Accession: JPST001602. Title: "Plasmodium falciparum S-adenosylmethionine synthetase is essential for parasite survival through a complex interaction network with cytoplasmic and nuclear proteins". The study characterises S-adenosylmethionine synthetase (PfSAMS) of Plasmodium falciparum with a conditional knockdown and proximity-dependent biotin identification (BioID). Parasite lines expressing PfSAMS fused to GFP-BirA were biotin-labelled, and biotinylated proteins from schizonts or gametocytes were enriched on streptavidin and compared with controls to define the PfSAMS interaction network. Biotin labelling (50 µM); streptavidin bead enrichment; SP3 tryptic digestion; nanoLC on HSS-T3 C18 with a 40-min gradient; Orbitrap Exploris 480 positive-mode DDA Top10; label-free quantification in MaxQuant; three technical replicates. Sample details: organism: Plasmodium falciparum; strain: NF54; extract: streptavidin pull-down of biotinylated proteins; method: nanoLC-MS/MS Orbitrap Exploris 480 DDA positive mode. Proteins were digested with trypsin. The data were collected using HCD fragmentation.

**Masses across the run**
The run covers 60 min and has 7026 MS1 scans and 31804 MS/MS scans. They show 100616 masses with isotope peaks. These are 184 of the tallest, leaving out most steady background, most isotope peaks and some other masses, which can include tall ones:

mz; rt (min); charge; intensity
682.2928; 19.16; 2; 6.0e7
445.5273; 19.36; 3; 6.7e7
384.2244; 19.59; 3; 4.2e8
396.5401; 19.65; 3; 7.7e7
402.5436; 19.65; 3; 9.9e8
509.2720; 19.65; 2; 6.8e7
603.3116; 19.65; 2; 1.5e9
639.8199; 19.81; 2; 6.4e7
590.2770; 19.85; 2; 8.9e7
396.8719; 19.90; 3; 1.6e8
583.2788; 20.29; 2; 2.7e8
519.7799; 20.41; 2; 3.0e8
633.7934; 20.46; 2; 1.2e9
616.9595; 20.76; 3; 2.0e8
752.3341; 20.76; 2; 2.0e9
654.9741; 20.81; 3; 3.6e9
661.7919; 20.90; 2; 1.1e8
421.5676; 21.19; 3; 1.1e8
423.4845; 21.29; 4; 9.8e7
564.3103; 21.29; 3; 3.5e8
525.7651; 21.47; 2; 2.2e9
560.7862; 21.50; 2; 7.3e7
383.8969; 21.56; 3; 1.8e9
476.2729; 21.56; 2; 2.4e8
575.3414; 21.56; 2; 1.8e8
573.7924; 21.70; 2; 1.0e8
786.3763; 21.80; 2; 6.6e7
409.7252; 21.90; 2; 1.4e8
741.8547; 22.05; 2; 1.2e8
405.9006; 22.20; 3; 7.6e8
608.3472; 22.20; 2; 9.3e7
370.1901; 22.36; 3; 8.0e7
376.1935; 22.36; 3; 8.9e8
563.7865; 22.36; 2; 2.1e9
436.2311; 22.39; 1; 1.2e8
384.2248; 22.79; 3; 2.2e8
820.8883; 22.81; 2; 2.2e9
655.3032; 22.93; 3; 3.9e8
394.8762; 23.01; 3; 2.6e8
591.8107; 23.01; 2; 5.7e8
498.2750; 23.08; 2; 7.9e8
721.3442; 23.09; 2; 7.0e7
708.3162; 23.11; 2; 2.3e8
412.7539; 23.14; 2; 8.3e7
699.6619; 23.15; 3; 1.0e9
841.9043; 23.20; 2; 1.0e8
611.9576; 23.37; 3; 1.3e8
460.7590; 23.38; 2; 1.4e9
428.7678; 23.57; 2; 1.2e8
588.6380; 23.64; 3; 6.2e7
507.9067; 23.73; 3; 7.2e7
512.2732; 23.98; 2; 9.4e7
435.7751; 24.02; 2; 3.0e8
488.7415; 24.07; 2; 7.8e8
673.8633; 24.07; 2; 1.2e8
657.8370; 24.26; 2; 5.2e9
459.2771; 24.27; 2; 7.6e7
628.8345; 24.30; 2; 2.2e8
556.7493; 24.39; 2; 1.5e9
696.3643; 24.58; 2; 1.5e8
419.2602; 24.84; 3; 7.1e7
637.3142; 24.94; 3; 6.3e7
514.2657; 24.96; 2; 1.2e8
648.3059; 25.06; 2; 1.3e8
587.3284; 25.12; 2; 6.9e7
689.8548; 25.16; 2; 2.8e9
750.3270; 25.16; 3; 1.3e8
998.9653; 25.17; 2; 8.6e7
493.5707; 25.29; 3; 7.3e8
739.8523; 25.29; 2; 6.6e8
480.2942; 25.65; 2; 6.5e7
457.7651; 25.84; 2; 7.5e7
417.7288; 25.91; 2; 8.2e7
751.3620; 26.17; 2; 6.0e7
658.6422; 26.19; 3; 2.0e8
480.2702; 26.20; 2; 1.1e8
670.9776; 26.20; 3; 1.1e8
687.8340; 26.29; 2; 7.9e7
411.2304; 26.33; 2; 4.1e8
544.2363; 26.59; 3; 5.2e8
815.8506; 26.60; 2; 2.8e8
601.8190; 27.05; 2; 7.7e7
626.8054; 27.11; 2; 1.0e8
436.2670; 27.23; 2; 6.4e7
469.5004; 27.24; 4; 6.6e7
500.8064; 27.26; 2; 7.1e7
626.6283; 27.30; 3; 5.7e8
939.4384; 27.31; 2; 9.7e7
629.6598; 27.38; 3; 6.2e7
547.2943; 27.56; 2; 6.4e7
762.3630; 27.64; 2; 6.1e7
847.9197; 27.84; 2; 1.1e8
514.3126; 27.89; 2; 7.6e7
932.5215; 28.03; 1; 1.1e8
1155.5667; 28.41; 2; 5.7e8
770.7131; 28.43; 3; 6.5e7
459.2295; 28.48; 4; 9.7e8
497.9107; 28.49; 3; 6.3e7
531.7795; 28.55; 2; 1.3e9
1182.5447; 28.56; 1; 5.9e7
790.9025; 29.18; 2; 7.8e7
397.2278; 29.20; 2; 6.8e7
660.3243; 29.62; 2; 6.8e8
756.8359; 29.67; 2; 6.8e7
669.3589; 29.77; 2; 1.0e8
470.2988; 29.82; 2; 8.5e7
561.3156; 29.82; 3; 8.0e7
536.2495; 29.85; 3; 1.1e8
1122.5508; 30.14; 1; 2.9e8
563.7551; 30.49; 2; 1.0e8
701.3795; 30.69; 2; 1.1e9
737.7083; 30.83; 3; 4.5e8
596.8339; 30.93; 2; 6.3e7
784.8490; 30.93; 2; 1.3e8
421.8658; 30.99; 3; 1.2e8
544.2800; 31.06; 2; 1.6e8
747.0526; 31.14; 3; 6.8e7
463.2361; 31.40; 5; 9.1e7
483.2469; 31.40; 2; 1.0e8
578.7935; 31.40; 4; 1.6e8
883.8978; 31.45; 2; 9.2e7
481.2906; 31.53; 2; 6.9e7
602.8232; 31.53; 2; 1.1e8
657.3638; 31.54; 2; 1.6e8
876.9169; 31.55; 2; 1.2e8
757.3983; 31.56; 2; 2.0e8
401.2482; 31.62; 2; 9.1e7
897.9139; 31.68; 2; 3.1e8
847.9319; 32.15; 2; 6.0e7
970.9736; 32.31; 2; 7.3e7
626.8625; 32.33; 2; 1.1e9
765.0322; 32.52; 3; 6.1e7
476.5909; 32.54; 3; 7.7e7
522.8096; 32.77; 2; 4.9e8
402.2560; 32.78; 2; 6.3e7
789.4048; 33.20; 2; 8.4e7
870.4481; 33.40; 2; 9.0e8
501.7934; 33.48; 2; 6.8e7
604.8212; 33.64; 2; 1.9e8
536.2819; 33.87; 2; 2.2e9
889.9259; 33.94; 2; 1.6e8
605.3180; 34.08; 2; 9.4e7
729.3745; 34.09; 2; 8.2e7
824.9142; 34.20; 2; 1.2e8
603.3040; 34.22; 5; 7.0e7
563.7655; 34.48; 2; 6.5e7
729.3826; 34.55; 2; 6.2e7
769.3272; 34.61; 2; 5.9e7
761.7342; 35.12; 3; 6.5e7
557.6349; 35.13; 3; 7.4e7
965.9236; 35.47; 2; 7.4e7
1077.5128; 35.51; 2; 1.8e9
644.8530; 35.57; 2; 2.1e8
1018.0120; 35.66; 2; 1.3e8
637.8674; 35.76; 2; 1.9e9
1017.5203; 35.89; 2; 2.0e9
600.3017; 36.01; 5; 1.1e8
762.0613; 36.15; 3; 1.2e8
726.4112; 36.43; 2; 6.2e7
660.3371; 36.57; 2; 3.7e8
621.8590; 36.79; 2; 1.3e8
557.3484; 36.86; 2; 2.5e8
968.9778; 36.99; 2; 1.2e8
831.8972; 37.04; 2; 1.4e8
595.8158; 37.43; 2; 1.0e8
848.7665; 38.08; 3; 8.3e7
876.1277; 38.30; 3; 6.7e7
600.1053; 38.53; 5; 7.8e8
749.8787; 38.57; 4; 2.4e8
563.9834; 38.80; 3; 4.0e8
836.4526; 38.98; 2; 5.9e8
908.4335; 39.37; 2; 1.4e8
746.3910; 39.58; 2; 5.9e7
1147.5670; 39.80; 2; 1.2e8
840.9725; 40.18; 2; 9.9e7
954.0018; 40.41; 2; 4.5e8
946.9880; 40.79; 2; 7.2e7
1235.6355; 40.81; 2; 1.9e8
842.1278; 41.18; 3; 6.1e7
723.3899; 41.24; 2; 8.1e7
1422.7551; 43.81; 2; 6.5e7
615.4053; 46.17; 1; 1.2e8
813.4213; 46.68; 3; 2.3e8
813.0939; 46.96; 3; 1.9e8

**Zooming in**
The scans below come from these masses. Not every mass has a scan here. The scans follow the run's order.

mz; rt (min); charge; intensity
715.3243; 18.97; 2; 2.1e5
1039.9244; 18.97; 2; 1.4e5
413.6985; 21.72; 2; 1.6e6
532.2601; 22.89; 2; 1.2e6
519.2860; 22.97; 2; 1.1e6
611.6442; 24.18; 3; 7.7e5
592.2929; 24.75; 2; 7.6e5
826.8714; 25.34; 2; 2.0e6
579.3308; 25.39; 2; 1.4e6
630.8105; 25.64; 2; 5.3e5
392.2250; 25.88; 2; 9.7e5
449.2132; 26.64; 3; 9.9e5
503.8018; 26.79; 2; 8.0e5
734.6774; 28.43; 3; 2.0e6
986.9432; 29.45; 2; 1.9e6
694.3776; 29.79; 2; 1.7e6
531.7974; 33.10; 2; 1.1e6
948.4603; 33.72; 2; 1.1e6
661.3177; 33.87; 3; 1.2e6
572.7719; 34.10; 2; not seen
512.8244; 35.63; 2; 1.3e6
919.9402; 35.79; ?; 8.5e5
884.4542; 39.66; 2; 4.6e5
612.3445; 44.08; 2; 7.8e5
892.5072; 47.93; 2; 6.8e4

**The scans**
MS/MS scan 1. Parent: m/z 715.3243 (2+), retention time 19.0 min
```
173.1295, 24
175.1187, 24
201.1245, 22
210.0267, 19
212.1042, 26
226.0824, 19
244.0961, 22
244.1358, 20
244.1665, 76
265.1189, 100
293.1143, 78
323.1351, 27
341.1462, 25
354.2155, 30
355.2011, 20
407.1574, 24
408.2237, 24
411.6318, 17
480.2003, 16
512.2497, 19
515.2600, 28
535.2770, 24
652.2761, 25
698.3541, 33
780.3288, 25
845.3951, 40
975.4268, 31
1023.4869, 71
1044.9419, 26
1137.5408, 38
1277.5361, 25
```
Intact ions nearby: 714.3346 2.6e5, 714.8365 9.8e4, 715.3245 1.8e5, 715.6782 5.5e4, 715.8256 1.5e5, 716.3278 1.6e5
Peak identities:
  244.1665 y2+ +PK
  698.3541 y5+ +YYQ
  1023.4869 y8+ +PNN
  512.2497 y8++
  1137.5408 y9+ +N
  293.1143 b2+ +YE
  407.1574 b3+ +N
  354.2155 y3-H2O+
  355.2011 y3-NH3+
  265.1189 a2+
  212.1042 int. NP
  323.1351 int. ENP-H2O
  341.1462 int. ENP
  652.2761 int. PNNYY
  780.3288 int. PNNYYQ
First choice: YENPNNYYQPK (prob. 99%)

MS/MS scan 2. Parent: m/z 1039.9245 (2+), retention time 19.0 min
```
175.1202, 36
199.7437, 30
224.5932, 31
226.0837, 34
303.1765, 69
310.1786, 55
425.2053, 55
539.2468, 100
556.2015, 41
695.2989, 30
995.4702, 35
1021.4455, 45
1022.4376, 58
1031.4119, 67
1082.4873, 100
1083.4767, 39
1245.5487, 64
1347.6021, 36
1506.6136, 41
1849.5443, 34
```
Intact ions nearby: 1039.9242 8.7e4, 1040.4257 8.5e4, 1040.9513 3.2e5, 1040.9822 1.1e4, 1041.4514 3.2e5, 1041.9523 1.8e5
Peak identities:
  310.1786 y2+ +YK
  425.2053 y3+ +D
  539.2468 y4+ +N
  1082.4873 y9+
  1245.5487 y10+ +Y
  1506.6136 y12+ +C(cam)T
  226.0837 b2-NH3+
  556.2015 b5-NH3+
  1031.4119 parent-NH3++
First choice: QNTNDC(cam)TYSNDNINDYK (prob. 90%)

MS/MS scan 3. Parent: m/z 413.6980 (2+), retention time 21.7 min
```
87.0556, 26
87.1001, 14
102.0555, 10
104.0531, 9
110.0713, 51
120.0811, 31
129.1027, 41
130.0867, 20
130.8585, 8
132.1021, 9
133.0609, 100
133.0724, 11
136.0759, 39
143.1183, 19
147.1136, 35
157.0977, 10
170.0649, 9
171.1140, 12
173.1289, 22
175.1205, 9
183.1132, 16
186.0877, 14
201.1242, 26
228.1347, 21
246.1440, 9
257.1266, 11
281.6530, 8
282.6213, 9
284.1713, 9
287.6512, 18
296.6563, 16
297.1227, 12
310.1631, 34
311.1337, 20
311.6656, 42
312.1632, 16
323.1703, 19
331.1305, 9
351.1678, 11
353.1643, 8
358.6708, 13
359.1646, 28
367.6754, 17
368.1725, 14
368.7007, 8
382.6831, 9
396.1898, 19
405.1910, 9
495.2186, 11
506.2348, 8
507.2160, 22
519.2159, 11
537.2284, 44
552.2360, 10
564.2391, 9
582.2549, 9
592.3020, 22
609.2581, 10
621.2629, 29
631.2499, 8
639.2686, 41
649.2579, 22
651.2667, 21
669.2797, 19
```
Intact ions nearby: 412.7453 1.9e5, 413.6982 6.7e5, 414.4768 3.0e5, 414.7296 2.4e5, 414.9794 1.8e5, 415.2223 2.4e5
Peak identities: -
First choice: unidentified

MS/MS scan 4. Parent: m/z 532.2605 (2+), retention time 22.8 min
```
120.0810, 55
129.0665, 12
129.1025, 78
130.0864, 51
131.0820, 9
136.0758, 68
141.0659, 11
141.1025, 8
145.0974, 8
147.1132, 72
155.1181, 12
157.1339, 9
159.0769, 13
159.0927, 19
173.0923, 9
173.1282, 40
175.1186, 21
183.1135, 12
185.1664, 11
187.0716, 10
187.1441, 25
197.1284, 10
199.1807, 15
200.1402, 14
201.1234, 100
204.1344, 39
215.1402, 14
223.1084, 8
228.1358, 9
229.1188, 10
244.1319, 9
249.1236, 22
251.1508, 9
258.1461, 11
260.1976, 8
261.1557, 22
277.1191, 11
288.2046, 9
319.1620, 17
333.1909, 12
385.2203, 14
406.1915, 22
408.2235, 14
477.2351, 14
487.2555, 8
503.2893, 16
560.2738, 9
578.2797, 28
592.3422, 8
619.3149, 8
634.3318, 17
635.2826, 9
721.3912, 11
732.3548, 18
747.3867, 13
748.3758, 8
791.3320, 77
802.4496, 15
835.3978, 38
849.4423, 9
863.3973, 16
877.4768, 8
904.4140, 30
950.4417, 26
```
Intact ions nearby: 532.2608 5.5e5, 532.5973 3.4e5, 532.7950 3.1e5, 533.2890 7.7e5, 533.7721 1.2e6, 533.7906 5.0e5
Peak identities:
  147.1132 y1+ +K
  261.1557 y2+ +N
  503.2893 y4+ +LE
  732.3548 y6+ +ND
  863.3973 y7+ +M
  950.4417 y8+ +S
  201.1234 b2+ +LS
  129.1025 y1-H2O+
  130.0864 y1-NH3+
  244.1319 y2-NH3+
  183.1135 b2-H2O+
  173.1282 a2+
First choice: LSMNDLENK (prob. 90%)

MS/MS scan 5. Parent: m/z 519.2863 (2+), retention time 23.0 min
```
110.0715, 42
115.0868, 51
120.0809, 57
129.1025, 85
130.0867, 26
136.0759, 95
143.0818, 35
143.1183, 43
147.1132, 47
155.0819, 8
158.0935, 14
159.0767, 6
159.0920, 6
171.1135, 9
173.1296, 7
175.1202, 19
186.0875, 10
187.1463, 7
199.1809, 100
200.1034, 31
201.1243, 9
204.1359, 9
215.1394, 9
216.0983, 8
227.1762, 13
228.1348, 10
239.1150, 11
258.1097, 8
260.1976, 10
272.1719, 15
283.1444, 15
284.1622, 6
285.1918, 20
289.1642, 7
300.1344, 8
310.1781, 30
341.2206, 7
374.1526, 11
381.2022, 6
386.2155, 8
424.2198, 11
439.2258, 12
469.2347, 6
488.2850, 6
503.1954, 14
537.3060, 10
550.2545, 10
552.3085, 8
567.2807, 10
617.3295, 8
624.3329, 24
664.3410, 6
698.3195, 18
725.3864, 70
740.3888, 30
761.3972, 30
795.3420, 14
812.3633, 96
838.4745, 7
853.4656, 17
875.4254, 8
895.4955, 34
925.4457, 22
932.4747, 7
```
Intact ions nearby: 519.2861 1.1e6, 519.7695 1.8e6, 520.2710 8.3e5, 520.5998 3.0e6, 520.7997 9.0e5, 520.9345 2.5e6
Peak identities:
  147.1132 y1+ +K
  310.1781 y2+ +Y
  424.2198 y3+ +N
  537.3060 y4+ +L
  624.3329 y5+ +S
  725.3864 y6+ +T
  838.4745 y7+ +I
  895.4955 y8+ +G
  143.0818 b2+ +AA
  200.1034 b3+ +G
  129.1025 y1-H2O+
  130.0867 y1-NH3+
  115.0868 a2+
  136.0759 immonium Y
First choice: AAGITSLNYK (prob. 99%)
Likely co-fragmented peptide: LINMQEYK (2+), giving b2+ 227.1762, b3+ 341.2206, y4+ 567.2807, y5+ 698.3195, y6+ 812.3633, y7+ 925.4457

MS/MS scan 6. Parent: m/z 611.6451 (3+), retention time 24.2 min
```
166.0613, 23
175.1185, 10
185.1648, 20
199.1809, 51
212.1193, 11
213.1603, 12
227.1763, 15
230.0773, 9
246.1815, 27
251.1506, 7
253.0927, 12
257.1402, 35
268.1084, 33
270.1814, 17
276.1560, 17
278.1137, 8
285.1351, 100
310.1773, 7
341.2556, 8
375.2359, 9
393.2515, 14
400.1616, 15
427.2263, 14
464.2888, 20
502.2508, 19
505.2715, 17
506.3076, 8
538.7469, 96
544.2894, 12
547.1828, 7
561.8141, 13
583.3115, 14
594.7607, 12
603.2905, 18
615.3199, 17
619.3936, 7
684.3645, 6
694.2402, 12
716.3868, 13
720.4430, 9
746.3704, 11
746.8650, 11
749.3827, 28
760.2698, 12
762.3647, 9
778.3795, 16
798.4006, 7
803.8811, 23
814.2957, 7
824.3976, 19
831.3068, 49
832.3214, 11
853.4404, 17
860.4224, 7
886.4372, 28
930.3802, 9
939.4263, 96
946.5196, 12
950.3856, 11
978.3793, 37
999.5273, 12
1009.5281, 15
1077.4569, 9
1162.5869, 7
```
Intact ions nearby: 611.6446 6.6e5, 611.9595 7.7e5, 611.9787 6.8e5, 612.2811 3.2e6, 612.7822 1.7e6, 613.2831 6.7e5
Peak identities:
  175.1185 y1+ +R
  375.2359 y3+ +VT
  749.3827 y7+
  886.4372 y8+ +H
  999.5273 y9+ +L
  1162.5869 y10+ +Y
  746.3704 y14++
  803.8811 y15++ +D
  860.4224 y16++ +L
  227.1763 b2+ +LL
  199.1809 a2+
First choice: LLDSGGQYLHGTTDVTR (prob. 98%)

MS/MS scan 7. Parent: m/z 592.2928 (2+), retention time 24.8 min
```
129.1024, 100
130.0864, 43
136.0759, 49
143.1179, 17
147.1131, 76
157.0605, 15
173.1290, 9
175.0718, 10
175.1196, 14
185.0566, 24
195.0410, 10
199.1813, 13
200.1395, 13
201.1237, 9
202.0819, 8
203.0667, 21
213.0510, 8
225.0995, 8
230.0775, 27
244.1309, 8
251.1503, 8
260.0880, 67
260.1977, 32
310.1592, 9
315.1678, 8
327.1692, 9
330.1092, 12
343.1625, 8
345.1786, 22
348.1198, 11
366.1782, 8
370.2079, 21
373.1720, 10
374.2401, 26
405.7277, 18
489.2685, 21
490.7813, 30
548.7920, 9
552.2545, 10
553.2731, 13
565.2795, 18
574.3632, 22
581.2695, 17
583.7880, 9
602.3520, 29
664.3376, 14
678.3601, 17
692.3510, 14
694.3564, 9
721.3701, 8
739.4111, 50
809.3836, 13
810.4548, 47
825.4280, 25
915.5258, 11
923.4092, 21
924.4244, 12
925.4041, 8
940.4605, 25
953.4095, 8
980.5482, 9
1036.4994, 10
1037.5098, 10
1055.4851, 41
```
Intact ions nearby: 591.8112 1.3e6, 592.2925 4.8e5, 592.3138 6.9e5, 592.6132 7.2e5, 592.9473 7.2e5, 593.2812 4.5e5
Peak identities:
  175.1196 y1+ +R
  565.2795 y4+ +FNE
  678.3601 y5+ +I
  825.4280 y6+ +F
  940.4605 y7+ +D
  1055.4851 y8+ +D
  244.1309 b2+ +KD
  310.1592 b5++ +DFI
First choice: KDDFIFNER (prob. 90%)

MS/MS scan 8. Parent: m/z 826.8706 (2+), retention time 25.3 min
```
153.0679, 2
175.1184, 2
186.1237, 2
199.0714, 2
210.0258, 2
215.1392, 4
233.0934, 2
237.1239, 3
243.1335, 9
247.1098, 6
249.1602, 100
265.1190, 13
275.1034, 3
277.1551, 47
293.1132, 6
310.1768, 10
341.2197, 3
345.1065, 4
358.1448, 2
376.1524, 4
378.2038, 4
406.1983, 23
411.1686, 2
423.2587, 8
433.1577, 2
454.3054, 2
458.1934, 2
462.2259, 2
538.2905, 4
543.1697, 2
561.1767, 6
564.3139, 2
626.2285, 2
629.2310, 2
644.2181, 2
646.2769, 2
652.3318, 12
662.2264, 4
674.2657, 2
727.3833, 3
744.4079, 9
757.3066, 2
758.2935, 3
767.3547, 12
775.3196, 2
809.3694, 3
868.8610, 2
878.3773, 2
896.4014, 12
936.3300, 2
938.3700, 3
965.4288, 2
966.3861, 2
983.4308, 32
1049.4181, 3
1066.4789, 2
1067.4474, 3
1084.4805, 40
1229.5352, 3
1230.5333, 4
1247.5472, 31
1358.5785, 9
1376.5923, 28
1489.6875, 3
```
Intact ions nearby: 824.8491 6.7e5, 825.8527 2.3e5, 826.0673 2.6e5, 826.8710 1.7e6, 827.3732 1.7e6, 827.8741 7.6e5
Peak identities:
  310.1768 y2+ +YK
  423.2587 y3+ +L
  538.2905 y4+ +D
  652.3318 y5+ +N
  767.3547 y6+ +D
  896.4014 y7+ +E
  983.4308 y8+ +S
  1084.4805 y9+ +T
  1247.5472 y10+ +Y
  1376.5923 y11+ +E
  1489.6875 y12+ +L
  277.1551 b2+ +YL
  406.1983 b3+ +E
  965.4288 y8-H2O+
  1066.4789 y9-H2O+
  1067.4474 y9-NH3+
  1229.5352 y10-H2O+
  1358.5785 y11-H2O+
  249.1602 a2+
  378.2038 a3+
  215.1392 int. LE-CO
  237.1239 int. YT-CO
  243.1335 int. LE
  247.1098 int. YT-H2O
  265.1190 int. YT
  275.1034 int. EY-H2O
  293.1132 int. EY
  345.1065 int. DND
  433.1577 int. TSED
  1230.5333 y10-H2O+ iso1
First choice: YLEYTSEDNDLYK (prob. 99%)

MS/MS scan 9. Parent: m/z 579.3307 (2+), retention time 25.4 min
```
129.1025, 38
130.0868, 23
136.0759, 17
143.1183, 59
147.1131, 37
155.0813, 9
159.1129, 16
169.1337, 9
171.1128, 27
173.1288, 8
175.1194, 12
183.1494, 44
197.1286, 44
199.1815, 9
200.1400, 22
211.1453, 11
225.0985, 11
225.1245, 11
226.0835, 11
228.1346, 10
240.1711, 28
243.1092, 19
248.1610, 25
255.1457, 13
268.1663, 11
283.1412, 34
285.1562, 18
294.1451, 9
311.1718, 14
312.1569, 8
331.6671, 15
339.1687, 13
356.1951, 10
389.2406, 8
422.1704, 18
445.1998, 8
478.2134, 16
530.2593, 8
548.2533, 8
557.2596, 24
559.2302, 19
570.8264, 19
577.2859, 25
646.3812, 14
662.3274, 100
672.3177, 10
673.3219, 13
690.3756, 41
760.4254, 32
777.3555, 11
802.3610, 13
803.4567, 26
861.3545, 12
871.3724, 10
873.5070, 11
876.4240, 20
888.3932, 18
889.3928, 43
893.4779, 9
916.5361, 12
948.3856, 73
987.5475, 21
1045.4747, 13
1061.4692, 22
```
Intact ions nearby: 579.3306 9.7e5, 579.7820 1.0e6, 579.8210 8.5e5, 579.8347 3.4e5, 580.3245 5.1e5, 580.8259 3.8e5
Peak identities:
  147.1131 y1+ +K
  389.2406 y3+ +LE
  873.5070 y7+
  987.5475 y8+ +N
  171.1128 b2+ +LG
  285.1562 b3+ +N
  129.1025 y1-H2O+
  130.0868 y1-NH3+
  143.1183 a2+
First choice: LGNKVQELEK (prob. 40%) / NQLLNVDLTK (prob. 5%) / none of these (prob. 55%)
The fragments do not clearly separate these candidates.
Likely co-fragmented peptide: QNIIIVDDTK (2+), giving b2+ 243.1092, y2+ 248.1610, b3+ 356.1951, y4+ 478.2134, y5+ 577.2859, y7+ 803.4567, y8+ 916.5361

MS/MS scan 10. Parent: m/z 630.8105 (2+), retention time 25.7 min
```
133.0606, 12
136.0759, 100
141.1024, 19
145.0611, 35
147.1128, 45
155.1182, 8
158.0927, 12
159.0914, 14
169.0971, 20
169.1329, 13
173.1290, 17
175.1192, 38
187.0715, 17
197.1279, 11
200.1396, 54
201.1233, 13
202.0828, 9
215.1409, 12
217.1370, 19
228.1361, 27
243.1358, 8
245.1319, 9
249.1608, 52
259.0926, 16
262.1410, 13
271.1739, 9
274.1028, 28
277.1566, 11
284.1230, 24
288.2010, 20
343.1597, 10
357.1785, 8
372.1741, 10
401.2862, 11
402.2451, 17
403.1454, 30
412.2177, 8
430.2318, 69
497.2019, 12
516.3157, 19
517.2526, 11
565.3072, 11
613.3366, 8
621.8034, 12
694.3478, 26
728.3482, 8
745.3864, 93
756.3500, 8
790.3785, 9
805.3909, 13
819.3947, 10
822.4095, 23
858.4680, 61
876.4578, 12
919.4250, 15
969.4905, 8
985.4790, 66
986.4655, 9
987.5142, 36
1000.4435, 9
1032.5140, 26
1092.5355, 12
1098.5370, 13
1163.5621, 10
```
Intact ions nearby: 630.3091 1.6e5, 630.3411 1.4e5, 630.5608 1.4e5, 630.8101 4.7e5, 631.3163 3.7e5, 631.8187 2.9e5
Peak identities:
  175.1192 y1+ +R
  288.2010 y2+ +L
  401.2862 y3+ +I
  516.3157 y4+ +D
  745.3864 y6+ +ND
  858.4680 y7+ +I
  987.5142 y8+ +E
  145.0611 b2+ +SG
  274.1028 b3+ +E
  403.1454 b4+ +E
  158.0927 y1-NH3+
  271.1739 y2-NH3+
  613.3366 y5-H2O+
  728.3482 y6-NH3+
  969.4905 y8-H2O+
  1098.5370 y9-H2O+
  621.8034 parent-H2O++
  343.1597 int. IND
  357.1785 int. EIN
  372.1741 int. EEI
First choice: SGEEINDDILR (prob. 99%)

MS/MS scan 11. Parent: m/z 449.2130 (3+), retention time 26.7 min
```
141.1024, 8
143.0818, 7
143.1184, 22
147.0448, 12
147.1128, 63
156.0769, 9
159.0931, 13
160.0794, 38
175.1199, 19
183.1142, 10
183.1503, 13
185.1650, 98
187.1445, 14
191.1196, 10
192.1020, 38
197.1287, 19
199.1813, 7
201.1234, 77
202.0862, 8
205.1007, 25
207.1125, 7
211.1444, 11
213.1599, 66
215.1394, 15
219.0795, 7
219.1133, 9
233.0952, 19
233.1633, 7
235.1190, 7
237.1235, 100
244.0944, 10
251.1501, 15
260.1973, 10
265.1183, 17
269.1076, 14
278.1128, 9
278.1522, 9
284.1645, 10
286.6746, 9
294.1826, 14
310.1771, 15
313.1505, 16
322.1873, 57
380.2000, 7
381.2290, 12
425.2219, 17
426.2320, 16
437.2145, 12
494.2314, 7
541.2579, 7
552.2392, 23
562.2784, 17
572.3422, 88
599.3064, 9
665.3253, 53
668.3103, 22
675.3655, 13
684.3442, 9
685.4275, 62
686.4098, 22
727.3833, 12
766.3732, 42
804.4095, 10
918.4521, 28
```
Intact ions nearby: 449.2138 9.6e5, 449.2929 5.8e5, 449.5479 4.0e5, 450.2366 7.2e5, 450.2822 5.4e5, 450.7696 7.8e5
Peak identities:
  147.1128 y1+ +K
  294.1826 y2+ +F
  425.2219 y3+ +M
  562.2784 y4+ +H
  675.3655 y5+ +L
  804.4095 y6+ +E
  918.4521 y7+ +N
  541.2579 y8++ +Y
  265.1183 b2+ +YT
  237.1235 a2+
First choice: YTYNELHMFK (prob. 99%)

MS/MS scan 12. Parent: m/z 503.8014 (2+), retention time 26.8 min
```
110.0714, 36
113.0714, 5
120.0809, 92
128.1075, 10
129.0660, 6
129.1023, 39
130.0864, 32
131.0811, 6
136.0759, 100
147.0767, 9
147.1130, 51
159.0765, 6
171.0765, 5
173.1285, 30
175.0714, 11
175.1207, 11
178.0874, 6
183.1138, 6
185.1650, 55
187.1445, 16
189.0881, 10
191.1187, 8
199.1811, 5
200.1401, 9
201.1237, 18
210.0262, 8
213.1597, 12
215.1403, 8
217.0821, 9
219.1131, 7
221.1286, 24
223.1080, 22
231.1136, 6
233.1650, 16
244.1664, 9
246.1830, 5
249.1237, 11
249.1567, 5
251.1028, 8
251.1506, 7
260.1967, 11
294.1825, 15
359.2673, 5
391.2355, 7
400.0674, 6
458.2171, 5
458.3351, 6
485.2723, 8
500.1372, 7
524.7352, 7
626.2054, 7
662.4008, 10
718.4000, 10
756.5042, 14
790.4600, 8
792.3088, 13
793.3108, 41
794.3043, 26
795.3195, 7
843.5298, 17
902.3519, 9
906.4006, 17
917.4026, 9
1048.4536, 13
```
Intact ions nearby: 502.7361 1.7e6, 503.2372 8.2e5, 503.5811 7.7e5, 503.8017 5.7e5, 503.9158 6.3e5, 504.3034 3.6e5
Peak identities:
  147.1130 y1+ +K
  246.1830 y2+ +V
  359.2673 y3+ +L
  458.3351 y4+ +V
  756.5042 y7+ +GQL
  843.5298 y8+ +S
  251.1028 b2+ +YS
  129.1023 y1-H2O+
  130.0864 y1-NH3+
  223.1080 a2+
  136.0759 immonium Y
First choice: YSGQLVLVK (prob. 99%)

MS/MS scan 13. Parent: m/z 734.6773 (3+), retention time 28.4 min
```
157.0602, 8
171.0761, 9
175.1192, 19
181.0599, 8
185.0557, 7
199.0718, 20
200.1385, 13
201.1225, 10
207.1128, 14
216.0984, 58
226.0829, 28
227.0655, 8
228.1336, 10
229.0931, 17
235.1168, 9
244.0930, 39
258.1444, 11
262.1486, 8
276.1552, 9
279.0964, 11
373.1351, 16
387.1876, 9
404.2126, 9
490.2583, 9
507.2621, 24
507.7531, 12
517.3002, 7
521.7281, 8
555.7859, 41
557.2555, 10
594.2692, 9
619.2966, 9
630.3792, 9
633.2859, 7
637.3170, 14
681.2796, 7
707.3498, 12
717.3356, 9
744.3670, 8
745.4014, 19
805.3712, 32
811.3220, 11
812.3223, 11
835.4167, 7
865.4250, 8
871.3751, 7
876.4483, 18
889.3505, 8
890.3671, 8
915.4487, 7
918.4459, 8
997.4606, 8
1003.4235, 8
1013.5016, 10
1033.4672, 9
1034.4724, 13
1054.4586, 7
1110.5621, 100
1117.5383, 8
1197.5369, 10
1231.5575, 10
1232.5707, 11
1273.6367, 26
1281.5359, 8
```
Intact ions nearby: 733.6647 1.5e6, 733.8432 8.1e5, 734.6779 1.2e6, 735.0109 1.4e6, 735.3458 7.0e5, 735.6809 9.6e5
Peak identities:
  276.1552 y2+ +EK
  404.2126 y3+ +Q
  517.3002 y4+ +I
  630.3792 y5+ +I
  745.4014 y6+ +D
  876.4483 y7+ +M
  1013.5016 y8+ +H
  507.2621 y8++
  1110.5621 y9+ +P
  555.7859 y9++
  1273.6367 y10+ +Y
  637.3170 y10++
  915.4487 y15++
  244.0930 b2+ +NE
  373.1351 b3+ +E
  258.1444 y2-H2O+
  387.1876 y3-NH3+
  226.0829 b2-H2O+
  227.0655 b2-NH3+
  216.0984 a2+
  200.1385 int. NL-CO
  228.1336 int. NL
  229.0931 int. NN
  235.1168 int. PH
  594.2692 int. PHMDI
First choice: NEETNNNLYPHMDIIQEK (prob. 99%)

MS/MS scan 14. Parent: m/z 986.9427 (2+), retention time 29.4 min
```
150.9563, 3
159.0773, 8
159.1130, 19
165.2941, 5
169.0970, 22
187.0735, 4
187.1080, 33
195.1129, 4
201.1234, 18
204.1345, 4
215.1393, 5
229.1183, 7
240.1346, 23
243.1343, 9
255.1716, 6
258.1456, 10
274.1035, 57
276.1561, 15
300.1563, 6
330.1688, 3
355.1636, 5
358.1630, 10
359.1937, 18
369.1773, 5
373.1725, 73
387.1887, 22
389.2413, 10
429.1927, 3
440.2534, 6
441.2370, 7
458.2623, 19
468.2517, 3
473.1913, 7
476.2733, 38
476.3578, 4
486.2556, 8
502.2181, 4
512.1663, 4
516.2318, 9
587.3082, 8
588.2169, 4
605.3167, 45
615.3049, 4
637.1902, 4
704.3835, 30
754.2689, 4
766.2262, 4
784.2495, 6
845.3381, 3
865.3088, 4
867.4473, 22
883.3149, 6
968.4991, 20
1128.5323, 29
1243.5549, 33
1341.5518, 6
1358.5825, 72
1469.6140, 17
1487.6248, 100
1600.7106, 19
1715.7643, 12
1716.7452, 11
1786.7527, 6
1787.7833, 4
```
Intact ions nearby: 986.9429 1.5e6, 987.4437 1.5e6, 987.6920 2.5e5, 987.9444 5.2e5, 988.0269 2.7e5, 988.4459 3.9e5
Peak identities:
  276.1561 y2+ +EK
  389.2413 y3+ +L
  476.2733 y4+ +S
  605.3167 y5+ +E
  704.3835 y6+ +V
  867.4473 y7+ +Y
  968.4991 y8+ +T
  1128.5323 y9+ +C(cam)
  1243.5549 y10+ +D
  1358.5825 y11+ +D
  1487.6248 y12+ +E
  1600.7106 y13+ +I
  187.1080 b2+ +VS
  258.1456 b3+ +A
  373.1725 b4+ +D
  486.2556 b5+ +I
  615.3049 b6+ +E
  458.2623 y4-H2O+
  587.3082 y5-H2O+
  1341.5518 y11-NH3+
  1469.6140 y12-H2O+
  169.0970 b2-H2O+
  240.1346 b3-H2O+
  355.1636 b4-H2O+
  468.2517 b5-H2O+
  159.1130 a2+
  159.0773 int. SA
  187.0735 int. AD
  201.1234 int. SL
  215.1393 int. IE-CO
  229.1183 int. DI
  243.1343 int. IE
  274.1035 int. SAD
  300.1563 int. ADI
  330.1688 int. ESL
  358.1630 int. DIE
  387.1887 int. SADI
  473.1913 int. DIED
First choice: VSADIEDDC(cam)TYVESLEK (prob. 99%)

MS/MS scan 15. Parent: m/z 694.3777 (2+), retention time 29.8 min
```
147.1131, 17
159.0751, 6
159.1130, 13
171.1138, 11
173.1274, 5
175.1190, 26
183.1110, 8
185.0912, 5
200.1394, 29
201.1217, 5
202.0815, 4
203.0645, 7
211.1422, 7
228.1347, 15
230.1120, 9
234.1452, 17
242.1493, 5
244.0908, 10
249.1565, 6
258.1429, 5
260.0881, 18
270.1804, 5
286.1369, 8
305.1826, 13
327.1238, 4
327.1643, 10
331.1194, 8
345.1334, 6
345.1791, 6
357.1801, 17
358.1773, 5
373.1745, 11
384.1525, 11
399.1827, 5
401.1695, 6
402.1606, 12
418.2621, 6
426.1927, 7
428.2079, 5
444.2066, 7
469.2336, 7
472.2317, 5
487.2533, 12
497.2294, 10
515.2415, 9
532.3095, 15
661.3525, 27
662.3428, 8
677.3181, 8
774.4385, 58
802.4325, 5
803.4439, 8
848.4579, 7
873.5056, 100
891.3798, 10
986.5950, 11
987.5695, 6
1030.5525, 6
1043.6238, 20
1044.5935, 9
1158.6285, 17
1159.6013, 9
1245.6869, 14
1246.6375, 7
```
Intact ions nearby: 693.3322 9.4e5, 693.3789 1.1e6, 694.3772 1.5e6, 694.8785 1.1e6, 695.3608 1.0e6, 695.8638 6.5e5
Peak identities:
  147.1131 y1+ +K
  234.1452 y2+ +S
  305.1826 y3+ +A
  418.2621 y4+ +L
  532.3095 y5+ +N
  661.3525 y6+ +E
  774.4385 y7+ +L
  873.5056 y8+ +V
  986.5950 y9+ +I
  1043.6238 y10+ +G
  1158.6285 y11+ +D
  1245.6869 y12+ +S
  230.1120 b3+ +AAS
  402.1606 b5+ +DG
  515.2415 b6+ +I
  327.1238 b4-H2O+
  384.1525 b5-H2O+
  497.2294 b6-H2O+
  487.2533 a6+
  159.0751 int. AS
  171.1138 int. GI
  200.1394 int. NL-CO
  203.0645 int. SD
  228.1347 int. NL
  244.0908 int. EN
  260.0881 int. SDG
  270.1804 int. GIV
  357.1801 int. LEN
  373.1745 int. SDGI
First choice: AASDGIVLENLASK (prob. 99%)

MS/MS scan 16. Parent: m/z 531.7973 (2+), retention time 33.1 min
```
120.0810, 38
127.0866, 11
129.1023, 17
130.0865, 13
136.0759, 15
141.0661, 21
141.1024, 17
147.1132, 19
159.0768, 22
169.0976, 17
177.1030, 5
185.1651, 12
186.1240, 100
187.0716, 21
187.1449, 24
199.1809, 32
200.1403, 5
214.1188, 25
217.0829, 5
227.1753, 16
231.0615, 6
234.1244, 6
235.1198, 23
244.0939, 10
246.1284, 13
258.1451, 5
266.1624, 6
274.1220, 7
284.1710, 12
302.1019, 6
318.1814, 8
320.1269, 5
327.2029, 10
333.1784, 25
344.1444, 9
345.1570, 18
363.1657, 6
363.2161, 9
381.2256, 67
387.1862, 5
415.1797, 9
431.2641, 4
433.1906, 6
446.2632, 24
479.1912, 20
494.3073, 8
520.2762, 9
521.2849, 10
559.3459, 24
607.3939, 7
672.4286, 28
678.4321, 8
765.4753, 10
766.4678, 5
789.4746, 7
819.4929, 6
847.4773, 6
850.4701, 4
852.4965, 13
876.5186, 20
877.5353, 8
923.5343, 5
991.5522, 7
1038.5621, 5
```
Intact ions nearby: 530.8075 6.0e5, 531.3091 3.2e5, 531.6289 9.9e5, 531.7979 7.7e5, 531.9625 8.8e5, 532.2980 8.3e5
Peak identities:
  147.1132 y1+ +K
  333.1784 y3+ +EG
  446.2632 y4+ +L
  559.3459 y5+ +L
  672.4286 y6+ +L
  819.4929 y7+ +F
  876.5186 y8+ +G
  187.0716 b2+ +DA
  244.0939 b3+ +G
  129.1023 y1-H2O+
  130.0865 y1-NH3+
  186.1240 y2-H2O+
  159.0768 a2+
  318.1814 int. GFL
  431.2641 int. GFLL
  120.0810 immonium F
First choice: DAGFLLLEGK (prob. 98%)
Likely co-fragmented peptide: NVLLDDASSALLPHK (3+), giving b2+ 214.1188, y2+ 284.1710, b3+ 327.2029, y3+ 381.2256, y4+ 494.3073, y5+ 607.3939, y6+ 678.4321, y8+ 852.4965, y9+ 923.5343, y10+ 1038.5621

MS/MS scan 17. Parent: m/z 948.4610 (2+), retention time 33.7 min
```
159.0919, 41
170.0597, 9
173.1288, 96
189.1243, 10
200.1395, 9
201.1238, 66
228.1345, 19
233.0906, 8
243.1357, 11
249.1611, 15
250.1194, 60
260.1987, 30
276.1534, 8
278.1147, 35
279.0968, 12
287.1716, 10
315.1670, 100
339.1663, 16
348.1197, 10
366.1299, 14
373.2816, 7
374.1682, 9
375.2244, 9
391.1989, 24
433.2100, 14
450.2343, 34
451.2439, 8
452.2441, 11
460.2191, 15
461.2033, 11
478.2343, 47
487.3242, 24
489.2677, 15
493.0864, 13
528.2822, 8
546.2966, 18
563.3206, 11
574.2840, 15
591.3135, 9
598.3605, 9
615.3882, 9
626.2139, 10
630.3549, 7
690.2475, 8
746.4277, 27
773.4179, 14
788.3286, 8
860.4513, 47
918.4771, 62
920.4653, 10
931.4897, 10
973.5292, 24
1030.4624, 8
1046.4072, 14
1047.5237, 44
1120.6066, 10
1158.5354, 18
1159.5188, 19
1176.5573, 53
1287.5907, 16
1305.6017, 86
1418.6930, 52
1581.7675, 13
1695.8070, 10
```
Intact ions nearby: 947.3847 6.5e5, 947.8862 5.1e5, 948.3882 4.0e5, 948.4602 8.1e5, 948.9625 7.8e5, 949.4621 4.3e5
Peak identities: -
First choice: unassigned

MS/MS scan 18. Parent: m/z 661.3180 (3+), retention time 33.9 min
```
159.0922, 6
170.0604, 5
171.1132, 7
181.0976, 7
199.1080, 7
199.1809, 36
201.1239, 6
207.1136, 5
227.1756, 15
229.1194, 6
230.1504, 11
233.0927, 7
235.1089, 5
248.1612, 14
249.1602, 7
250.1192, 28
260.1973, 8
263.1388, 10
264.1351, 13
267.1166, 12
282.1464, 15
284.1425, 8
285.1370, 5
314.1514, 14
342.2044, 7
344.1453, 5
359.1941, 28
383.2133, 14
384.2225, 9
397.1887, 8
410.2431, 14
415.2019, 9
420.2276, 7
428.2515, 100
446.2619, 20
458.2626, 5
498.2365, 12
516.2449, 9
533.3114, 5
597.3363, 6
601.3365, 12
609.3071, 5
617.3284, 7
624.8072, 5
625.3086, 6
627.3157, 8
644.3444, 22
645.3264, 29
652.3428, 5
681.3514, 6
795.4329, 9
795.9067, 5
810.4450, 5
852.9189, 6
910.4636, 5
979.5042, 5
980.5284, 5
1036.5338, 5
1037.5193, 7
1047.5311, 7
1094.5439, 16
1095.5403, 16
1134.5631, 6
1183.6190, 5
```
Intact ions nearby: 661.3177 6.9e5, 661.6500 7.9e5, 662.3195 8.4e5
Peak identities:
  260.1973 y2+ +LK
  420.2276 y3+ +C(cam)
  533.3114 y4+ +I
  910.4636 y7+ +DYV
  1047.5311 y8+ +H
  624.8072 y10++ +SN
  681.3514 y11++ +L
  852.9189 y14++ +DDL
  250.1192 a2+
  625.3086 y10++ iso1
First choice: NYDDLLSNHDYVIC(cam)LK (prob. 90%)

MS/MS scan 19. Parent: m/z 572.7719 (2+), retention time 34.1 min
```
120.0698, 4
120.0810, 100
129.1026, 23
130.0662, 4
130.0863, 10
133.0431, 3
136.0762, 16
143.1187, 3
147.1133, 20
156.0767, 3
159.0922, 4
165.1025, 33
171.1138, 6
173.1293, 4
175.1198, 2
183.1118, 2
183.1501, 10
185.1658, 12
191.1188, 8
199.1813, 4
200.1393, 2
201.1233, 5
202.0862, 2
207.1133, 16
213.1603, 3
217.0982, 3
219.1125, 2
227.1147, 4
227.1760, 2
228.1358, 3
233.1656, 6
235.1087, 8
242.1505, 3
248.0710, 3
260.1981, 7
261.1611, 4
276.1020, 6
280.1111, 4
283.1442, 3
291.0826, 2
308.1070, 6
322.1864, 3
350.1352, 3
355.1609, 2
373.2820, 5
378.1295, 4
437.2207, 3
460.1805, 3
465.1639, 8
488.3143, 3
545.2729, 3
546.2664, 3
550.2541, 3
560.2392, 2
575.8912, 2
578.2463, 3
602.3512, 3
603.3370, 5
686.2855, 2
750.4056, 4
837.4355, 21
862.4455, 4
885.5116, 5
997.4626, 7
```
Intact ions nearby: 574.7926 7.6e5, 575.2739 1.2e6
Peak identities:
  147.1133 y1+ +K
  260.1981 y2+ +L
  373.2820 y3+ +L
  488.3143 y4+ +D
  603.3370 y5+ +D
  750.4056 y6+ +F
  837.4355 y7+ +S
  997.4626 y8+ +C(cam)
  308.1070 b2+ +FC(cam)
  129.1026 y1-H2O+
  130.0863 y1-NH3+
  280.1111 a2+
  199.1813 int. LL-CO
  207.1133 int. SF-CO
  217.0982 int. SF-H2O
  227.1760 int. LL
  235.1087 int. SF
  248.0710 int. C(cam)S
  350.1352 int. SFD
  378.1295 int. FDD
  465.1639 int. SFDD
  120.0810 immonium F
  133.0431 immonium C(cam)
First choice: FC(cam)SFDDLLK (prob. 99%)

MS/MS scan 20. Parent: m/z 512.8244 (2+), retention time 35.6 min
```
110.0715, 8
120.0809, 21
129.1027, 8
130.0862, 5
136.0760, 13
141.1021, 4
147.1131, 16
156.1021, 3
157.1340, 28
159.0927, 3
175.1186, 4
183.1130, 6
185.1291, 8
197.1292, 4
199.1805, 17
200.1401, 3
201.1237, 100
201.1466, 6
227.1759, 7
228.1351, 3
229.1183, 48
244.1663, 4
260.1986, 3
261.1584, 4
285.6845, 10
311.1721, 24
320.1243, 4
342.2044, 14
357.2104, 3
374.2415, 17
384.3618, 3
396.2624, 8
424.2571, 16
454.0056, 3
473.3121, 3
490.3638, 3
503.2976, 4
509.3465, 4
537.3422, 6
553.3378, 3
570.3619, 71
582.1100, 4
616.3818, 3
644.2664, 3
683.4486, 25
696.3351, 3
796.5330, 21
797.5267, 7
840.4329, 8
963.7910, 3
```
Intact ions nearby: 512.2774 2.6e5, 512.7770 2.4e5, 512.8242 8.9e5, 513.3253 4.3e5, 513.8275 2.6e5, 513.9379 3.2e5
Peak identities:
  147.1131 y1+ +K
  260.1986 y2+ +I
  374.2415 y3+ +N
  473.3121 y4+ +V
  570.3619 y5+ +P
  285.6845 y5++
  683.4486 y6+ +L
  796.5330 y7+ +I
  229.1183 b2+ +DI
  342.2044 b3+ +I
  129.1027 y1-H2O+
  130.0862 y1-NH3+
  357.2104 y3-NH3+
  553.3378 y5-NH3+
  201.1237 a2+
  197.1292 int. PV
  199.1805 int. II-CO
  200.1401 int. NI-CO
  227.1759 int. II
  228.1351 int. NI
  311.1721 int. PVN
  424.2571 int. LPVN
First choice: DIILPVNIK (prob. 99%)

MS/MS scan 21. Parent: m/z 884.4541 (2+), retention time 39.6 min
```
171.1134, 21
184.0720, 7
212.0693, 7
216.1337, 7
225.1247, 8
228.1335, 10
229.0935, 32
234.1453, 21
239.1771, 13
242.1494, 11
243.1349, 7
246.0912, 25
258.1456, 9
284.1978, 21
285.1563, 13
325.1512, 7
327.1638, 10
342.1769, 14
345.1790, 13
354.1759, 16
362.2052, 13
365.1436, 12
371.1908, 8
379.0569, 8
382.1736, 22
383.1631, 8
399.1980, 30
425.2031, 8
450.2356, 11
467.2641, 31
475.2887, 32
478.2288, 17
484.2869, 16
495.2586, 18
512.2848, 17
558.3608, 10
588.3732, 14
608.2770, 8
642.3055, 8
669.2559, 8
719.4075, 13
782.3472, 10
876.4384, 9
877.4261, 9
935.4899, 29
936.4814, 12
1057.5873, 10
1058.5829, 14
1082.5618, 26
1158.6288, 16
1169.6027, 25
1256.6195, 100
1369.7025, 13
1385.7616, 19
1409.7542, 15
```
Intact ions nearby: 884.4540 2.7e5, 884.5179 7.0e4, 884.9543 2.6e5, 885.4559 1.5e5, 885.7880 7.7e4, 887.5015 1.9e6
Peak identities:
  234.1453 y2+ +SK
  362.2052 y3+ +Q
  475.2887 y4+ +L
  588.3732 y5+ +L
  719.4075 y6+ +M
  935.4899 y8+ +SE
  1082.5618 y9+ +F
  1169.6027 y10+ +S
  1256.6195 y11+ +S
  1369.7025 y12+ +I
  171.1134 b2+ +GL
  285.1563 b3+ +N
  399.1980 b4+ +N
  512.2848 b5+ +I
  216.1337 y2-H2O+
  345.1790 y3-NH3+
  382.1736 b4-NH3+
  495.2586 b5-NH3+
  484.2869 a5+
  228.1335 int. LN
  229.0935 int. NN
  242.1494 int. LQ
  342.1769 int. LNN
First choice: GLNNISSFSEMLLQSK (prob. 99%)

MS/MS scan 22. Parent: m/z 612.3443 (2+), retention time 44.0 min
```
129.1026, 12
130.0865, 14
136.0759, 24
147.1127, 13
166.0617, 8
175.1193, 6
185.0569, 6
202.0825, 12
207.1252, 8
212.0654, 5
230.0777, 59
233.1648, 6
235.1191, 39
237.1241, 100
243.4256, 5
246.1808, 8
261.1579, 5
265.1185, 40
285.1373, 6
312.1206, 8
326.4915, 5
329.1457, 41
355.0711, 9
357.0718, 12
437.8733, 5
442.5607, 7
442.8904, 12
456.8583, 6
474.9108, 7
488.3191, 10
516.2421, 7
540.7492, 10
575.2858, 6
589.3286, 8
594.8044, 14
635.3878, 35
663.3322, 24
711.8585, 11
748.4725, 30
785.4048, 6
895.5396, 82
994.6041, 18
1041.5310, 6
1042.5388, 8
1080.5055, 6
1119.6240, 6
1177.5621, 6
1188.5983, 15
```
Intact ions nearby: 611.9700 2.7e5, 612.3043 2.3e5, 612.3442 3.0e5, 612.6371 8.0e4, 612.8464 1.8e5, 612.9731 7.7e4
Peak identities:
  175.1193 y1+ +R
  488.3191 y4+ +SIL
  635.3878 y5+ +F
  748.4725 y6+ +I
  895.5396 y7+ +F
  994.6041 y8+ +V
  230.0777 b2+ +ND
  329.1457 b3+ +V
  212.0654 b2-H2O+
  312.1206 b3-NH3+
  202.0825 a2+
First choice: NDVFIFSILR (prob. 99%)

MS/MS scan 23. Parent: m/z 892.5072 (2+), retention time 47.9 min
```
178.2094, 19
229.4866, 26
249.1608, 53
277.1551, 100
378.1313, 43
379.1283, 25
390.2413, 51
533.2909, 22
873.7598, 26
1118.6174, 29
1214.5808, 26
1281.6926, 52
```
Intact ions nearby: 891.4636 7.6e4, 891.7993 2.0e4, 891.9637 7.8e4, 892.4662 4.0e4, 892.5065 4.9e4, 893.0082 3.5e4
Peak identities:
  1118.6174 y9+
  1281.6926 y10+ +Y
  277.1551 b2+ +IY
  390.2413 b3+ +I
  249.1608 a2+
First choice: IYILYFENLIQNIK (prob. 90%)

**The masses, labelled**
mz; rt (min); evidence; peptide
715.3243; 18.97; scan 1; YENPNNYYQPK
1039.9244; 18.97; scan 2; QNTNDC(cam)TYSNDNINDYK
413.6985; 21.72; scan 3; unknown
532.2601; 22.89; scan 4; LSMNDLENK
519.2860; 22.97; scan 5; AAGITSLNYK
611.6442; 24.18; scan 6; LLDSGGQYLHGTTDVTR
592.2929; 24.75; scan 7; KDDFIFNER
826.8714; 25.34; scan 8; YLEYTSEDNDLYK
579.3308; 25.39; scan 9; LGNKVQELEK (only a guess)
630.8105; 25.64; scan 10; SGEEINDDILR
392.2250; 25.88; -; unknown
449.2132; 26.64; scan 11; YTYNELHMFK
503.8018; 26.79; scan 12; YSGQLVLVK
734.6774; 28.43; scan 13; NEETNNNLYPHMDIIQEK
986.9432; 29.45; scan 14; VSADIEDDC(cam)TYVESLEK
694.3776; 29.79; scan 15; AASDGIVLENLASK
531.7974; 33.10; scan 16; DAGFLLLEGK
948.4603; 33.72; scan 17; unknown
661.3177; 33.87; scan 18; NYDDLLSNHDYVIC(cam)LK
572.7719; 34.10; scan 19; FC(cam)SFDDLLK
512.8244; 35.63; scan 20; DIILPVNIK
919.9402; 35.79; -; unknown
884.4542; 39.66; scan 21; GLNNISSFSEMLLQSK
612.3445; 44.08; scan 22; NDVFIFSILR
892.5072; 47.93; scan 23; IYILYFENLIQNIK